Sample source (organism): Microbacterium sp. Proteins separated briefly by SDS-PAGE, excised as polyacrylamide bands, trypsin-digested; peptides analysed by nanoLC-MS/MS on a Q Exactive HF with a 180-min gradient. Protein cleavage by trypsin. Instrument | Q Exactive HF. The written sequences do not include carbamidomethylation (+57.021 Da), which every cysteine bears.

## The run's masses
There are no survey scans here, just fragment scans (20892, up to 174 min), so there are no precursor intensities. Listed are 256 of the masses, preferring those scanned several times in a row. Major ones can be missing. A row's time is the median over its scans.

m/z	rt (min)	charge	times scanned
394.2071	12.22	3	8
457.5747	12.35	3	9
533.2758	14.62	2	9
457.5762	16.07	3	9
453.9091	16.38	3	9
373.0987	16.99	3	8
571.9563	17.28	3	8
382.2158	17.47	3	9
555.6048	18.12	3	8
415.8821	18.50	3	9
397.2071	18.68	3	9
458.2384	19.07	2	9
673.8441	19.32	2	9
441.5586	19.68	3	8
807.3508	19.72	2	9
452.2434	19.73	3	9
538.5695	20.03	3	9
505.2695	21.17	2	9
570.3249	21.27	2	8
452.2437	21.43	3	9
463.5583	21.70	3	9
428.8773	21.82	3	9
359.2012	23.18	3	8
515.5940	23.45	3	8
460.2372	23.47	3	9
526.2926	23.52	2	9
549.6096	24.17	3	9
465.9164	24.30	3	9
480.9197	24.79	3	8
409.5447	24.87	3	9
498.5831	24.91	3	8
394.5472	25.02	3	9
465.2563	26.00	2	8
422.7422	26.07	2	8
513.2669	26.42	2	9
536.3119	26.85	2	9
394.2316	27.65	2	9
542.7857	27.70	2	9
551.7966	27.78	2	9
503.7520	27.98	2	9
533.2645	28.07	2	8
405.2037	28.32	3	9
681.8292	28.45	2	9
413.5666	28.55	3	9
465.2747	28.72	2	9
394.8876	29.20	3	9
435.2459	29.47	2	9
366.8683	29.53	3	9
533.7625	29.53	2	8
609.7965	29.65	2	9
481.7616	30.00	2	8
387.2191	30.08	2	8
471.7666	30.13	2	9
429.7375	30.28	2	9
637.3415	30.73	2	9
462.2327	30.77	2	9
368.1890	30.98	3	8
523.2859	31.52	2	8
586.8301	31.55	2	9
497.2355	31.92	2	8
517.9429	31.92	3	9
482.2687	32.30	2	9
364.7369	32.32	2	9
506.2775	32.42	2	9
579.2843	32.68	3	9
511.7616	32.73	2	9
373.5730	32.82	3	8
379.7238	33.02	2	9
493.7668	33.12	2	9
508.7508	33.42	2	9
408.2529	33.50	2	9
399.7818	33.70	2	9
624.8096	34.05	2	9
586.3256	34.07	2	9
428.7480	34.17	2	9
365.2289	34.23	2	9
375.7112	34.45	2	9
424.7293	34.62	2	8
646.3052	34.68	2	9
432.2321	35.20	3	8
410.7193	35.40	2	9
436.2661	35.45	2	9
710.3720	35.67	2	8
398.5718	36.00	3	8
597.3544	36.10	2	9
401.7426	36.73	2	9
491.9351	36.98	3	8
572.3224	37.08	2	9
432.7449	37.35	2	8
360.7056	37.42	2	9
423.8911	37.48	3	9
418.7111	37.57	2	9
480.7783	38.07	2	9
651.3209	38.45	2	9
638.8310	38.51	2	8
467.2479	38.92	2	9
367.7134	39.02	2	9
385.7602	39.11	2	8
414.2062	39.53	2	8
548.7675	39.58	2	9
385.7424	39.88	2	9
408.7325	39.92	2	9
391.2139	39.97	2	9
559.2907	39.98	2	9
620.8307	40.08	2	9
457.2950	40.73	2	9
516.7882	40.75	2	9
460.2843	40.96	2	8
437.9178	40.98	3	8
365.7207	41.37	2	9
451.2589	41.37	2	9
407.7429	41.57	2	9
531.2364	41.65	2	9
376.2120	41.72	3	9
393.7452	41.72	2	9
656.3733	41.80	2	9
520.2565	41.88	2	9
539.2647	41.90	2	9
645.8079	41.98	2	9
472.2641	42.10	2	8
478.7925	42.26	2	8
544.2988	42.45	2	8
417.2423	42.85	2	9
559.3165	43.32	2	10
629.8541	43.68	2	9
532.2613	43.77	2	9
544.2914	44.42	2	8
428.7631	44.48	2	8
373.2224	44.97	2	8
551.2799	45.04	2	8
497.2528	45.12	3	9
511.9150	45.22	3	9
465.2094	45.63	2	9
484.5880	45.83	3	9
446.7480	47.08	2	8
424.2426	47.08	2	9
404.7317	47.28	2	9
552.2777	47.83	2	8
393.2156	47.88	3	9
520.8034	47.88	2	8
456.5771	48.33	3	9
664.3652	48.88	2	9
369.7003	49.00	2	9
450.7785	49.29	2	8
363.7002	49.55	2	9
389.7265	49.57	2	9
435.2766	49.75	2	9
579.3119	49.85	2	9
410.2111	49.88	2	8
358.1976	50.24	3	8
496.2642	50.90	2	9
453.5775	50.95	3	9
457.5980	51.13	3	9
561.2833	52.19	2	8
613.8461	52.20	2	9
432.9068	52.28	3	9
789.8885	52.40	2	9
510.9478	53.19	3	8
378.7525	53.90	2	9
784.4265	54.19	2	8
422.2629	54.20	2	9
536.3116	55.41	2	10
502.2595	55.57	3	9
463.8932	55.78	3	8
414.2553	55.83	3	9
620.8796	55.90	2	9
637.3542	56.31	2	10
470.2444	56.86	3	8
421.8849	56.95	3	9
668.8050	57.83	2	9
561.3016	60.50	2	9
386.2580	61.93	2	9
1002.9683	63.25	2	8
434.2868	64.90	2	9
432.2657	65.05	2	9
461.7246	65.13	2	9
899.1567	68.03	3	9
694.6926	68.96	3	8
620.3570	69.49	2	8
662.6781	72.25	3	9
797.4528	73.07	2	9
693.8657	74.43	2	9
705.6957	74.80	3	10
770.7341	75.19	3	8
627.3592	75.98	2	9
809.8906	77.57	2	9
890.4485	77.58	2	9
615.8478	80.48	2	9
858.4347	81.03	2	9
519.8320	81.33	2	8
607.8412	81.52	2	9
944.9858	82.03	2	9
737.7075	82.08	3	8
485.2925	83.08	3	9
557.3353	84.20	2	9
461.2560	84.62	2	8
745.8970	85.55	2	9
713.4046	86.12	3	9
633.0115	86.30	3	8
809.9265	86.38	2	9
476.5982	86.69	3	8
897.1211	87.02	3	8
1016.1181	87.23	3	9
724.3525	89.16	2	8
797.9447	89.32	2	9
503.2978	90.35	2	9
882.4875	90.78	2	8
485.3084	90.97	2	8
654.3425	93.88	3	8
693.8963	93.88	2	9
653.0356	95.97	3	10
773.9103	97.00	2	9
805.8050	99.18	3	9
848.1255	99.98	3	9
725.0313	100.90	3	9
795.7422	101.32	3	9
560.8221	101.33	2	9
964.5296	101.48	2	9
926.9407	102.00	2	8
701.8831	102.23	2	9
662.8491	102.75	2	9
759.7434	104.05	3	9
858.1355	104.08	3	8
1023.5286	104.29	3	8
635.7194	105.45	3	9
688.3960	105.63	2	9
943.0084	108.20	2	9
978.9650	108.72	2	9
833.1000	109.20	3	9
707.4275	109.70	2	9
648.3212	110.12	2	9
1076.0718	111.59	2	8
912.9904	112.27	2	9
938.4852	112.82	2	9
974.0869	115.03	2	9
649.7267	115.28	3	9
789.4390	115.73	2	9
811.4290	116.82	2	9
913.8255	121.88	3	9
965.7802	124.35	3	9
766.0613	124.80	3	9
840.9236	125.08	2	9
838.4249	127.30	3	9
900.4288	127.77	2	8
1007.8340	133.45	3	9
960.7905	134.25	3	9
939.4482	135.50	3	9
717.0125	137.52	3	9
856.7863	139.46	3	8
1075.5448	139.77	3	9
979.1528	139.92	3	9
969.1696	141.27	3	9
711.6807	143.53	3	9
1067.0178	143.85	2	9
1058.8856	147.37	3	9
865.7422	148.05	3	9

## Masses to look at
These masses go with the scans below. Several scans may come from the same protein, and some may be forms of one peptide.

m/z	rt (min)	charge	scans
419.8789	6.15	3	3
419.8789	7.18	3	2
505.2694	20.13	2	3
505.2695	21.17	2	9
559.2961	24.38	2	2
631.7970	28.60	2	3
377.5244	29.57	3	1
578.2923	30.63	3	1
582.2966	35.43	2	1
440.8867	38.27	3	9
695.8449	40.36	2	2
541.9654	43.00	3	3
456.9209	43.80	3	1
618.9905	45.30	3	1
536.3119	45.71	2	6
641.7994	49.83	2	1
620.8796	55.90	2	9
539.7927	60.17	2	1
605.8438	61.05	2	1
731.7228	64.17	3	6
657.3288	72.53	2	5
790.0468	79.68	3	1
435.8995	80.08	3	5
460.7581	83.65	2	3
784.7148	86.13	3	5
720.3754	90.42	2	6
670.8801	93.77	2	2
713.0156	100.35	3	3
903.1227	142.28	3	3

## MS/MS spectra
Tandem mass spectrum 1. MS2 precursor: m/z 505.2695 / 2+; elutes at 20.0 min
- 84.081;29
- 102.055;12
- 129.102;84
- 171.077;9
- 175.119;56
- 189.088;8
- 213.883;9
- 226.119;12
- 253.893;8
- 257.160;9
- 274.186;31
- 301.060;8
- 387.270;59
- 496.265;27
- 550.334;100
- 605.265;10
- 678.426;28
Peptide: ESDKYIVR (0.99)
Source protein: 50S ribosomal protein L2 (rplB, A0ACD4B3S3, Microbacterium maritypicum)
Assigned peaks:
550.334 → y4
387.270 → y3
175.119 → y1
274.186 → y2
84.081 → imm K-NH3
678.426 → y5
496.265 → precursor-H2O^2
102.055 → a1
257.160 → y2-NH3
189.088 → a2

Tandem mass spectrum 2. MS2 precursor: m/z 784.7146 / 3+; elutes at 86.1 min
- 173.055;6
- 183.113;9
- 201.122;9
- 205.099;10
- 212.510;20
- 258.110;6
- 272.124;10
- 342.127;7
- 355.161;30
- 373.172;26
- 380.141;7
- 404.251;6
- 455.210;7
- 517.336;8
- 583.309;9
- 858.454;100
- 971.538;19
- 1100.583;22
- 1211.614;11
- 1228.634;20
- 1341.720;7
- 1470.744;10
Peptide: GDVTMGASYEIQEIPEDLKEK (0.99)
Source protein: Elongation factor G (fusA, A0A4Y4B0X9, Microbacterium maritypicum)
Assigned peaks:
858.454 → y7
355.161 → b4-H2O
373.172 → b4
1100.583 → y9
1228.634 → y10
971.538 → y8
1211.614 → y10-NH3
272.124 → b3
1470.744 → y12
583.309 → PEDLK internal
183.113 → VT-H2O internal
201.122 → VT internal
517.336 → y4
380.141 → SYE internal
342.127 → PED internal
1341.720 → y11
455.210 → IPED internal
404.251 → y3
173.055 → b2

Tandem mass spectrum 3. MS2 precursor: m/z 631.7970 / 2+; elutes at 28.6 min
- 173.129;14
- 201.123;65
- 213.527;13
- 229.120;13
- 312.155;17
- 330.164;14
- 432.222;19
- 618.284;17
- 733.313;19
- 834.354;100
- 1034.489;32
Peptide: EVTVTDADGAER (0.99)
Source protein: Oxidoreductase (MLI01_00670, A0A4Y4B3C6, Microbacterium maritypicum)
Assigned peaks:
834.354 → y8
201.123 → a2
1034.489 → y10
432.222 → y4
733.313 → y7
618.284 → y6
312.155 → b3-H2O
330.164 → b3
229.120 → b2

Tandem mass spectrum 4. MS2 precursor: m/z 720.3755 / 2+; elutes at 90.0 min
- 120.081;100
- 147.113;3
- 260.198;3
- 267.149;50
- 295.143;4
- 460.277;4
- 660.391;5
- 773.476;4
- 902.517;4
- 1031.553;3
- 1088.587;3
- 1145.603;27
Peptide: FFGGEELTVAEIK (0.99)
Source protein: Elongation factor G (fusA, A0A4Y4B0X9, Microbacterium maritypicum)
Assigned peaks:
120.081 → imm F
267.149 → a2
1145.603 → y11
660.391 → y6
902.517 → y8
773.476 → y7
460.277 → y4
295.143 → b2
147.113 → y1
1088.587 → y10
260.198 → y2
1031.553 → y9

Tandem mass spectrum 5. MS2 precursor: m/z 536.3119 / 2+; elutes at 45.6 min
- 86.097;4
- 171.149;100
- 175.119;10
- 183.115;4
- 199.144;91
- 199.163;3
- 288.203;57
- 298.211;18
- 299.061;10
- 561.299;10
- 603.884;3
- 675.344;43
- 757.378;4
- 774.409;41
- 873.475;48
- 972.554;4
Peptide: VVVVNGTDIR (0.99)
Source protein: Protein-export membrane protein SecF (secF, A0AAD3ZZW4, Microbacterium maritypicum)
Assigned peaks:
171.149 → a2
199.144 → b2
288.203 → y2
873.475 → y8
675.344 → y6
774.409 → y7
298.211 → b3
561.299 → y5
175.119 → y1
86.097 → imm L/I
757.378 → y7-NH3
972.554 → y9

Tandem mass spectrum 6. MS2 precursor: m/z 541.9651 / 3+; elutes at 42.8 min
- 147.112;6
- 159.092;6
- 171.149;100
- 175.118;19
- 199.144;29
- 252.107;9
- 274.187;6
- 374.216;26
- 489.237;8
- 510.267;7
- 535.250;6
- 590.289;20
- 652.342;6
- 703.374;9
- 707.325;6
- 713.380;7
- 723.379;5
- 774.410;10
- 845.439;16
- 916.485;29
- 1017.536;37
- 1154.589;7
Peptide: VVATVHTAAALTDAQR (0.99)
Source protein: ATP synthase subunit delta (atpH, A0AAD3ZZS2, Microbacterium maritypicum)
Assigned peaks:
171.149 → a2
1017.536 → y10
916.485 → y9
199.144 → b2
374.216 → y3
590.289 → y5
175.118 → y1
845.439 → y8
774.410 → y7
703.374 → y6
489.237 → y4
1154.589 → y11
713.380 → y14^2

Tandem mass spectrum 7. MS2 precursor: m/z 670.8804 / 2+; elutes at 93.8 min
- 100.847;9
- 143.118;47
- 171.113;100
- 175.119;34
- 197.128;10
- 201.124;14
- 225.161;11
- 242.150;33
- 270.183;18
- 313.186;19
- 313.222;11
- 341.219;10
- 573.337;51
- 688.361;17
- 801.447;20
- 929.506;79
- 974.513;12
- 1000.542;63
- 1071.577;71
Peptide: VAVAAGALDGLLDR (0.99)
Source protein: Glycine cleavage system protein GcvH (gcvH, A0ACD4B2L7, Microbacterium maritypicum)
Assigned peaks:
171.113 → b2
929.506 → y9
1071.577 → y11
1000.542 → y10
573.337 → y5
143.118 → a2
175.119 → y1
242.150 → AVA internal
801.447 → y7
313.186 → AVAA internal
270.183 → b3
688.361 → y6
313.222 → a4
341.219 → b4

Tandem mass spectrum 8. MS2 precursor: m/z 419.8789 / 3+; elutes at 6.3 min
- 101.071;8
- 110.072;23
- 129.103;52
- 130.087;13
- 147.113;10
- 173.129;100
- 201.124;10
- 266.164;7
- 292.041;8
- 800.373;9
Peptide: TVEKHDYTHK (0.90)
Source protein: Elongation factor G (fusA, A0A4Y4B0X9, Microbacterium maritypicum)
Assigned peaks:
173.129 → a2
129.103 → y1-H2O
110.072 → imm H
130.087 → y1-NH3
201.124 → b2
147.113 → y1
800.373 → y6

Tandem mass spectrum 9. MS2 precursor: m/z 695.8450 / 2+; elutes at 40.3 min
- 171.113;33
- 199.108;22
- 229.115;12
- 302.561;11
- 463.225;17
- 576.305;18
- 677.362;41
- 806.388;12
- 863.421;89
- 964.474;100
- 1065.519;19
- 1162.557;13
Peptide: IDPTTGETLSSGGR (0.99)
Source protein: 1-deoxy-D-xylulose-5-phosphate synthase (dxs2, A0A4Y4B5Q2, Microbacterium maritypicum)
Assigned peaks:
964.474 → y10
863.421 → y9
677.362 → y7
171.113 → PT-CO internal
199.108 → PT internal
1065.519 → y11
576.305 → y6
463.225 → y5
1162.557 → y12
229.115 → b2
806.388 → y8

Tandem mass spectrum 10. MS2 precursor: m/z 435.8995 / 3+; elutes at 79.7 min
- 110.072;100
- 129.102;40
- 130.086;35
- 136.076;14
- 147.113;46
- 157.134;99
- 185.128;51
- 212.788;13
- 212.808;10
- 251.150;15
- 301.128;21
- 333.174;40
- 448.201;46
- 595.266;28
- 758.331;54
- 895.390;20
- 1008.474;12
Peptide: IALLHYFDGEK (0.99)
Source protein: 50S ribosomal protein L2 (rplB, A0ACD4B3S3, Microbacterium maritypicum)
Assigned peaks:
110.072 → imm H
157.134 → a2
758.331 → y6
185.128 → b2
147.113 → y1
448.201 → y4
129.102 → y1-H2O
333.174 → y3
130.086 → y1-NH3
595.266 → y5
301.128 → HY internal
895.390 → y7
251.150 → LH internal
136.076 → imm Y
1008.474 → y8

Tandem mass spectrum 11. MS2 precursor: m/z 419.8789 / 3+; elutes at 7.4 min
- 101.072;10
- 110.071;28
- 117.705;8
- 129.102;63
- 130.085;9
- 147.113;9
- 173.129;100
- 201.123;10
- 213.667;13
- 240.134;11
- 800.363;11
The same precursor as scan 8. The peaks in common include that scan's b2, y1 and y6.
Peptide: TVEKHDYTHK (0.90)
Source protein: Elongation factor G (fusA, A0A4Y4B0X9, Microbacterium maritypicum)
Assigned peaks:
173.129 → a2
129.102 → y1-H2O
110.071 → imm H
800.363 → y6
201.123 → b2
147.113 → y1
130.085 → y1-NH3

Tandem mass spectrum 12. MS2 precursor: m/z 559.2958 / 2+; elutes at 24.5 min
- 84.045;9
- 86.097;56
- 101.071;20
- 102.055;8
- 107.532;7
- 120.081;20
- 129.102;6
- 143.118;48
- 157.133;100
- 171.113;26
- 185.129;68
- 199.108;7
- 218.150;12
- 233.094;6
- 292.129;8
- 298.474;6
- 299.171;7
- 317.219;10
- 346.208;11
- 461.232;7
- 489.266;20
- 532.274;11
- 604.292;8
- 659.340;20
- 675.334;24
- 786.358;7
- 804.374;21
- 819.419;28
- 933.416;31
Peptide: AVQSSLADAGAK (0.99)
Source protein: Phosphoenolpyruvate carboxylase (ppc, A0A4Y4BB56, Microbacterium maritypicum)
Assigned peaks:
86.097 → imm L/I
143.118 → a2
819.419 → y9
171.113 → b2
101.071 → imm Q
218.150 → y2
346.208 → y4
532.274 → y6
84.045 → imm Q-NH3
299.171 → b3
461.232 → y5
129.102 → y1-H2O
Probably mixed in: ALEEADGDVAK [z=2] - b2 185.129, y3 317.219, y5 489.266, y6 604.292, y7 675.334, y8 804.374, y9 933.416

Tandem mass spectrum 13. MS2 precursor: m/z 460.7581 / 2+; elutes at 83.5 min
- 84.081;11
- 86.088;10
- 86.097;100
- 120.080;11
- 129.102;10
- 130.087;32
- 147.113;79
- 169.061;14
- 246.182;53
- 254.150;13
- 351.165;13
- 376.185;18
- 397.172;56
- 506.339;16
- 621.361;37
Peptide: EGLDFLVK (0.99)
Source protein: Phosphopyruvate hydratase (eno, A0ACD4B373, Microbacterium maritypicum)
Assigned peaks:
86.097 → imm L/I
147.113 → y1
397.172 → b4-H2O
246.182 → y2
621.361 → y5
130.087 → y1-NH3
376.185 → LDF internal
506.339 → y4
169.061 → b2-H2O
84.081 → imm K-NH3
120.080 → imm F
129.102 → y1-H2O

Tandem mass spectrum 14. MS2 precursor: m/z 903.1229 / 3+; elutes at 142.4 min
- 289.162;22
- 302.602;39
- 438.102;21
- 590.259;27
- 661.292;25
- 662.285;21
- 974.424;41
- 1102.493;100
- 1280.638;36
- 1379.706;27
Peptide: AGIDPLQVEIDEVILGAANQAGEDNR (0.90)
Source protein: Putative beta-ketoadipyl-CoA thiolase (MLI01_12680, A0A4Y4B8Z9, Microbacterium maritypicum)
Assigned peaks:
1102.493 → y11
974.424 → y9
1280.638 → b12
1379.706 → b13
590.259 → y5
661.292 → y6
289.162 → y2

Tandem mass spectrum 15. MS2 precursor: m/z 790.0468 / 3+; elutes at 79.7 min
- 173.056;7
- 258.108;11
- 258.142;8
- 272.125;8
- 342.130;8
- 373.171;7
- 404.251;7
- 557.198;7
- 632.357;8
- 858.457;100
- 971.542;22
Relative to scan 2, the neutral mass is about 16.00 Da heavier. The peaks in common include that scan's b2, b3, b4, y3, y7 and y8.
Peptide: GDVTM(+15.99)GASYEIQEIPEDLKEK (0.90)
Source protein: Elongation factor G (fusA, A0A4Y4B0X9, Microbacterium maritypicum)
Assigned peaks:
858.457 → y7
971.542 → y8
258.108 → QE internal
258.142 → y2-H2O
342.130 → PED internal
272.125 → b3
632.357 → y5
373.171 → b4
404.251 → y3
173.056 → b2

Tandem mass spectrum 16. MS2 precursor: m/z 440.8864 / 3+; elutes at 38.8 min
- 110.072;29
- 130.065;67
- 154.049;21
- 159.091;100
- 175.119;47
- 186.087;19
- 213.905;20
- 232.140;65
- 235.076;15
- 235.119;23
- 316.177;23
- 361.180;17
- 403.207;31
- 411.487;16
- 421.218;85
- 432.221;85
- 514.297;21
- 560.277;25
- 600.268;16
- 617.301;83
Peptide: HPVSPWGQAEGR (0.99)
Source protein: 50S ribosomal protein L2 (rplB, A0ACD4B3S3, Microbacterium maritypicum)
Assigned peaks:
159.091 → imm W
432.221 → y4
421.218 → b4
617.301 → y6
232.140 → y2
175.119 → y1
403.207 → b4-H2O
110.072 → imm H
560.277 → y5
316.177 → b3-H2O
235.119 → b2
186.087 → GQ internal
361.180 → y3
600.268 → y6-NH3

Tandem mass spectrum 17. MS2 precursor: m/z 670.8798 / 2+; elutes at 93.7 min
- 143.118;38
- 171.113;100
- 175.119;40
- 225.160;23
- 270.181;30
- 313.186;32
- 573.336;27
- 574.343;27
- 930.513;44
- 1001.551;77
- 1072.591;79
Same precursor as scan 7 and at about the same time. Recurring here: scan 7's b2, b3, y1 and y5.
Peptide: VAVAAGALDGLLDR (0.90)
Source protein: Glycine cleavage system protein GcvH (gcvH, A0ACD4B2L7, Microbacterium maritypicum)
Assigned peaks:
171.113 → b2
175.119 → y1
143.118 → a2
313.186 → AVAA internal
270.181 → b3
573.336 → y5

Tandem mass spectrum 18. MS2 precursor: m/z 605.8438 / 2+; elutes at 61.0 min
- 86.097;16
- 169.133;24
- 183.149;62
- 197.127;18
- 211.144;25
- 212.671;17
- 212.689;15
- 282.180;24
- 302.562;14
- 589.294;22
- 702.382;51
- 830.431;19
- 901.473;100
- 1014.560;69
Peptide: VPLAQIDAVER (0.99)
Source protein: Succinyl-diaminopimelate desuccinylase (MLI01_17550, A0A4Y4B8X1, Microbacterium maritypicum)
Assigned peaks:
901.473 → y8
1014.560 → y9
183.149 → PL-CO internal
702.382 → y6
211.144 → PL internal
169.133 → a2
282.180 → PLA internal
589.294 → y5
830.431 → y7
197.127 → b2
86.097 → imm L/I

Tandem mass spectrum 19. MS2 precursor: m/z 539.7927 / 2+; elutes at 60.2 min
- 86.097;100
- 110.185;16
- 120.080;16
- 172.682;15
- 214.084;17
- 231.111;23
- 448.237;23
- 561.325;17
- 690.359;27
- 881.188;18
Peptide: QFIELATEK (0.90)
Source protein: DUF4287 domain-containing protein (PWF71_14020, A0AAJ5V9Z7, Microbacterium maritypicum)
Assigned peaks:
86.097 → imm L/I
690.359 → y6
448.237 → y4
561.325 → y5
120.080 → imm F

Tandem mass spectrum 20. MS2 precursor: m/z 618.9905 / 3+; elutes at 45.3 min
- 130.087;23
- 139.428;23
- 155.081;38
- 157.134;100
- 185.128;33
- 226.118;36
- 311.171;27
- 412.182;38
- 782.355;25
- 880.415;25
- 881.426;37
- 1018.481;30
Peptide: IAPGAADKIDEIRDGADK (0.60); or anything else (0.40)
Source protein: Antitoxin (MLI01_03620, A0A4Y4B5B5, Microbacterium maritypicum), if the peptide is right
Assigned peaks:
157.134 → a2
412.182 → PGAAD internal
155.081 → PG internal
226.118 → APG internal
185.128 → b2
1018.481 → y9
130.087 → y1-NH3

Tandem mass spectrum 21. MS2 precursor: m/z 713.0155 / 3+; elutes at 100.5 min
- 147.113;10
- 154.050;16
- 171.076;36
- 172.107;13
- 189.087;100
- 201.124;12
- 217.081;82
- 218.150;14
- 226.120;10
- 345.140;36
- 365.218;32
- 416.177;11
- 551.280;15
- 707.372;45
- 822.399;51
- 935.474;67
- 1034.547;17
Peptide: SEQAEDISDKVLDGVADFAK (0.99)
Source protein: Antitoxin (MLI01_03620, A0A4Y4B5B5, Microbacterium maritypicum)
Assigned peaks:
189.087 → a2
217.081 → b2
935.474 → y9
822.399 → y8
707.372 → y7
345.140 → b3
365.218 → y3
1034.547 → y10
551.280 → y5
218.150 → y2
201.124 → y2-NH3
416.177 → b4
147.113 → y1

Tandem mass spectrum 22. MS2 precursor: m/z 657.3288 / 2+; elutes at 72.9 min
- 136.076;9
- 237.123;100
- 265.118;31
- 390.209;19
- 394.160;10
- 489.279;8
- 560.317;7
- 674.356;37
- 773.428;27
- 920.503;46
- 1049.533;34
Peptide: TYEFVNAVTGGR (0.99)
Source protein: Elongation factor G (fusA, A0A4Y4B0X9, Microbacterium maritypicum)
Assigned peaks:
237.123 → a2
920.503 → y9
674.356 → y7
1049.533 → y10
265.118 → b2
773.428 → y8
390.209 → y4
394.160 → b3
136.076 → imm Y
489.279 → y5
560.317 → y6

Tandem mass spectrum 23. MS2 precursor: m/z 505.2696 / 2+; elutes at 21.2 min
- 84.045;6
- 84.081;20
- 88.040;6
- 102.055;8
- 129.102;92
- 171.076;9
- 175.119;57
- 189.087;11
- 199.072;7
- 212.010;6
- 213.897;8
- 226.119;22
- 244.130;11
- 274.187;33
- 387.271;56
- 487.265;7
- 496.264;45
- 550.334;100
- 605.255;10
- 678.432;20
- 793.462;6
The same precursor as scan 1. Recurring here: that scan's y1, y2, y3, y4 and y5.
Peptide: ESDKYIVR (0.99)
Source protein: 50S ribosomal protein L2 (rplB, A0ACD4B3S3, Microbacterium maritypicum)
Assigned peaks:
550.334 → y4
175.119 → y1
387.271 → y3
496.264 → precursor-H2O^2
274.187 → y2
678.432 → y5
84.081 → imm K-NH3
189.087 → a2
244.130 → DK internal
605.255 → b5-H2O
102.055 → a1
199.072 → b2-H2O
793.462 → y6
88.040 → imm D
84.045 → imm E-H2O

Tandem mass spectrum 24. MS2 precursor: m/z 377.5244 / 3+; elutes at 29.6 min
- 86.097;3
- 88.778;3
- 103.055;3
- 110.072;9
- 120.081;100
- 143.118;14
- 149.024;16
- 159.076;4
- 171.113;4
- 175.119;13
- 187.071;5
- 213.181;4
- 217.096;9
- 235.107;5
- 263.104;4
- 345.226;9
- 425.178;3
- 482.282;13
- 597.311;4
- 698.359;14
Peptide: FDAVTDHAVR (0.99)
Source protein: Histidinol dehydrogenase (hisD, A0AAJ5VDN9, Microbacterium maritypicum)
Assigned peaks:
120.081 → imm F
698.359 → y6
143.118 → AV-CO internal
175.119 → y1
482.282 → y4
110.072 → imm H
345.226 → y3
235.107 → a2
187.071 → DA internal
263.104 → b2
159.076 → DA-CO internal
171.113 → AV internal
597.311 → y5
425.178 → TDHA internal

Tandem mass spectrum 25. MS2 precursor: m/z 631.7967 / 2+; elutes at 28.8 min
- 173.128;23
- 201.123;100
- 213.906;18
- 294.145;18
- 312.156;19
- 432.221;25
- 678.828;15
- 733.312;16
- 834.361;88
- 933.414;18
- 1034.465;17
The same precursor as scan 3 and at about the same time. Shared peaks include scan 3's y4, y7 and y8.
Peptide: EVTVTDADGAER (0.90)
Source protein: Oxidoreductase (MLI01_00670, A0A4Y4B3C6, Microbacterium maritypicum)
Assigned peaks:
201.123 → a2
834.361 → y8
432.221 → y4
312.156 → b3-H2O
733.312 → y7

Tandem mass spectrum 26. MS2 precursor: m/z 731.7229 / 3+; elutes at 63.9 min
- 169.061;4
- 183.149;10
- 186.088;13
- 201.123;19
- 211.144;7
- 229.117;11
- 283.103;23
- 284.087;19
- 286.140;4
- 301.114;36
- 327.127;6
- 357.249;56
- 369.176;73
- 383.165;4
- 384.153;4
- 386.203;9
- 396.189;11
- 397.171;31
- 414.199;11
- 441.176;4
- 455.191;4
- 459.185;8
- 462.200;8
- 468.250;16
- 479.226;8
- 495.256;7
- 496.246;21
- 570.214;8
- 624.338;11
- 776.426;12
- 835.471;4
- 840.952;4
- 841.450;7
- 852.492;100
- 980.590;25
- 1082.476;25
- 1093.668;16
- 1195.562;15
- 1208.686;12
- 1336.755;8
Peptide: QGDIVESGAGADIKPGNNLPLK (0.99)
Source protein: 50S ribosomal protein L2 (rplB, A0ACD4B3S3, Microbacterium maritypicum)
Assigned peaks:
852.492 → y8
357.249 → y3
301.114 → b3
397.171 → b4-NH3
980.590 → y9
1082.476 → b12-H2O
283.103 → b3-H2O
496.246 → b5-NH3
201.123 → DI-CO internal
284.087 → b3-NH3
1093.668 → y10
1195.562 → b13-H2O
186.088 → b2
1208.686 → y11
776.426 → y16^2
229.117 → DI internal
414.199 → b4
396.189 → b4-H2O
183.149 → LP-CO internal
386.203 → a4
1336.755 → y13
211.144 → LP internal
841.450 → y17^2+i
495.256 → b5-H2O
286.140 → GDI internal
835.471 → y8-NH3
169.061 → b2-NH3
383.165 → PGNN internal
840.952 → y17^2

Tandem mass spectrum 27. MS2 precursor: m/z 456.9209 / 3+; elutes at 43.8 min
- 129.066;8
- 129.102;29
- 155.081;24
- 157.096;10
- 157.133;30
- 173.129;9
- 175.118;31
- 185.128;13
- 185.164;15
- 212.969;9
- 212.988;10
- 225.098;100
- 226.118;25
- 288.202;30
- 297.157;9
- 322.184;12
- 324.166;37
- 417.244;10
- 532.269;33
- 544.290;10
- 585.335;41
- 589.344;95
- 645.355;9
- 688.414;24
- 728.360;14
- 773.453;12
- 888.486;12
Peptide: IAPGAADKIDEIR (0.99)
Source protein: Antitoxin (MLI01_03620, A0A4Y4B5B5, Microbacterium maritypicum)
Assigned peaks:
532.269 → y4
175.118 → y1
157.133 → a2
288.202 → y2
226.118 → APG internal
185.128 → b2
773.453 → y6
417.244 → y3
544.290 → y10^2
645.355 → y5
297.157 → APGA internal

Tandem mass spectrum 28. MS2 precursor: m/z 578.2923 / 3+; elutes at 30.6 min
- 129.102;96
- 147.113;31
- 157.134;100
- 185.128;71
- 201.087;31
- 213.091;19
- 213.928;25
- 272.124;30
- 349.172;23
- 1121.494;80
Peptide: IAEAVKSEQAEDISDK (0.90)
Source protein: Antitoxin (MLI01_03620, A0A4Y4B5B5, Microbacterium maritypicum)
Assigned peaks:
157.134 → a2
129.102 → y1-H2O
1121.494 → y10
185.128 → b2
201.087 → AE internal
147.113 → y1
272.124 → AEA internal
349.172 → y3

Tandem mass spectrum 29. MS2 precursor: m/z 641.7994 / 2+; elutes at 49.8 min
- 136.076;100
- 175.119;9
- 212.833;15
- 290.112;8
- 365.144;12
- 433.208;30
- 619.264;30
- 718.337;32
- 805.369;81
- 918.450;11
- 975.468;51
Peptide: SGYGLSVADEER (0.99)
Source protein: Imidazolonepropionase (hutI, A0ACD4B7A1, Microbacterium maritypicum)
Assigned peaks:
136.076 → imm Y
805.369 → y7
975.468 → y9
718.337 → y6
433.208 → y3
619.264 → y5
365.144 → b4
918.450 → y8
175.119 → y1
290.112 → b3-H2O

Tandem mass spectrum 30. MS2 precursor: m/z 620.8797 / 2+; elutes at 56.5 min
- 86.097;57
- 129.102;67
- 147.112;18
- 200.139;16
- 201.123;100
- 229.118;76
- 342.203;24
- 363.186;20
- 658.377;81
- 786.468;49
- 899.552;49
Peptide: DIILKPVVSEK (0.99)
Source protein: 50S ribosomal protein L23 (rplW, A0ACD4B480, Microbacterium maritypicum)
Assigned peaks:
201.123 → a2
658.377 → y6
229.118 → b2
129.102 → y1-H2O
86.097 → imm L/I
786.468 → y7
899.552 → y8
342.203 → b3
363.186 → y3
147.112 → y1

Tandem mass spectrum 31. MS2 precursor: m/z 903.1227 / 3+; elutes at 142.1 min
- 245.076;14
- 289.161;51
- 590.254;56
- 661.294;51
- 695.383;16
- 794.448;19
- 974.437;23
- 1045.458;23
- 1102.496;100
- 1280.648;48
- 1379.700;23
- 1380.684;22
The same precursor as scan 14 and at about the same time. The peaks in common include that scan's b12, b13, y2, y5, y6, y9 and y11.
Peptide: AGIDPLQVEIDEVILGAANQAGEDNR (0.90)
Source protein: Putative beta-ketoadipyl-CoA thiolase (MLI01_12680, A0A4Y4B8Z9, Microbacterium maritypicum)
Assigned peaks:
1102.496 → y11
590.254 → y5
661.294 → y6
289.161 → y2
1280.648 → b12
1379.700 → b13
974.437 → y9
1045.458 → y10
794.448 → b8
695.383 → b7
245.076 → DE internal

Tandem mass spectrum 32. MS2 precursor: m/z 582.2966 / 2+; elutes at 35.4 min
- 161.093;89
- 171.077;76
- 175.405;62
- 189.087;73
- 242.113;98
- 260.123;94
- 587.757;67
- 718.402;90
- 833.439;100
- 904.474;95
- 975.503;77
Peptide: STAADETVLTR (0.90)
Source protein: Nitronate monooxygenase (NMQ05_15100, A0ACD4B423, Microbacterium maritypicum)
Assigned peaks:
833.439 → y7
242.113 → b3-H2O
904.474 → y8
260.123 → b3
718.402 → y6
161.093 → a2
975.503 → y9
171.077 → b2-H2O
189.087 → b2

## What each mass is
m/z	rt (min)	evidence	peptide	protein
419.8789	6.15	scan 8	TVEKHDYTHK	fusA
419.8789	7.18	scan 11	TVEKHDYTHK	fusA
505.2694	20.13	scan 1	ESDKYIVR	rplB
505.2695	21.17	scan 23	ESDKYIVR	rplB
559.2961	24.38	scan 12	AVQSSLADAGAK	ppc
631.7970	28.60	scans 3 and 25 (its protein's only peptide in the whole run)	EVTVTDADGAER	Oxidoreductase (A0A4Y4B3C6) (rests on one peptide)
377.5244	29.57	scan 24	FDAVTDHAVR	hisD
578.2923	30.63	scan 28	IAEAVKSEQAEDISDK	Antitoxin (A0A4Y4B5B5)
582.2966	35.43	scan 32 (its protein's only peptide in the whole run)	STAADETVLTR	Nitronate monooxygenase (A0ACD4B423) (rests on one peptide)
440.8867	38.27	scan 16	HPVSPWGQAEGR	rplB
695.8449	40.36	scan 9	IDPTTGETLSSGGR	dxs2
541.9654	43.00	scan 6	VVATVHTAAALTDAQR	atpH
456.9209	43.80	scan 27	IAPGAADKIDEIR	Antitoxin (A0A4Y4B5B5)
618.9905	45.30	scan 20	IAPGAADKIDEIRDGADK (uncertain)	Antitoxin (A0A4Y4B5B5), if the peptide is right
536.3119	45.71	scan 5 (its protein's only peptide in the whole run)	VVVVNGTDIR	secF (rests on one peptide)
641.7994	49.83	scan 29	SGYGLSVADEER	hutI
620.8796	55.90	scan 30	DIILKPVVSEK	rplW
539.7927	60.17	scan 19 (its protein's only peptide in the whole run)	QFIELATEK	DUF4287 domain-containing protein (A0AAJ5V9Z7) (rests on one peptide)
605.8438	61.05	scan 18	VPLAQIDAVER	Succinyl-diaminopimelate desuccinylase (A0A4Y4B8X1)
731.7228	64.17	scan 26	QGDIVESGAGADIKPGNNLPLK	rplB
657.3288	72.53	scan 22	TYEFVNAVTGGR	fusA
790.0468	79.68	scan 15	GDVTM(+15.99)GASYEIQEIPEDLKEK	fusA
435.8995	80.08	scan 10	IALLHYFDGEK	rplB
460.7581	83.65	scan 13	EGLDFLVK	eno
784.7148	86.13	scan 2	GDVTMGASYEIQEIPEDLKEK	fusA
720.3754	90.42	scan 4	FFGGEELTVAEIK	fusA
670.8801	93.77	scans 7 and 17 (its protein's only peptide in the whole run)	VAVAAGALDGLLDR	gcvH (rests on one peptide)
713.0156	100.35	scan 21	SEQAEDISDKVLDGVADFAK	Antitoxin (A0A4Y4B5B5)
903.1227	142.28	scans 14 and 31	AGIDPLQVEIDEVILGAANQAGEDNR	Putative beta-ketoadipyl-CoA thiolase (A0A4Y4B8Z9)

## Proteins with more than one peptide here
- Scans 1, 10, 16, 23 and 26: 4 peptides of 50S ribosomal protein L2 (rplB, A0ACD4B3S3, Microbacterium maritypicum). These scans cover residues 92-102, 113-134, 245-256 and 263-270 of its 279 residues.
- Scans 2, 4, 8, 11, 15 and 22: 4 peptides of Elongation factor G (fusA, A0A4Y4B0X9, Microbacterium maritypicum). These scans cover residues 194-214, 237-249, 497-506 and 532-543 of its 704 residues.
- Scans 21, 27 and 28: 3 peptides of Antitoxin (MLI01_03620, A0A4Y4B5B5, Microbacterium maritypicum). These scans cover residues 41-66 and 68-80 of its 90 residues. Scan 20 may belong here too.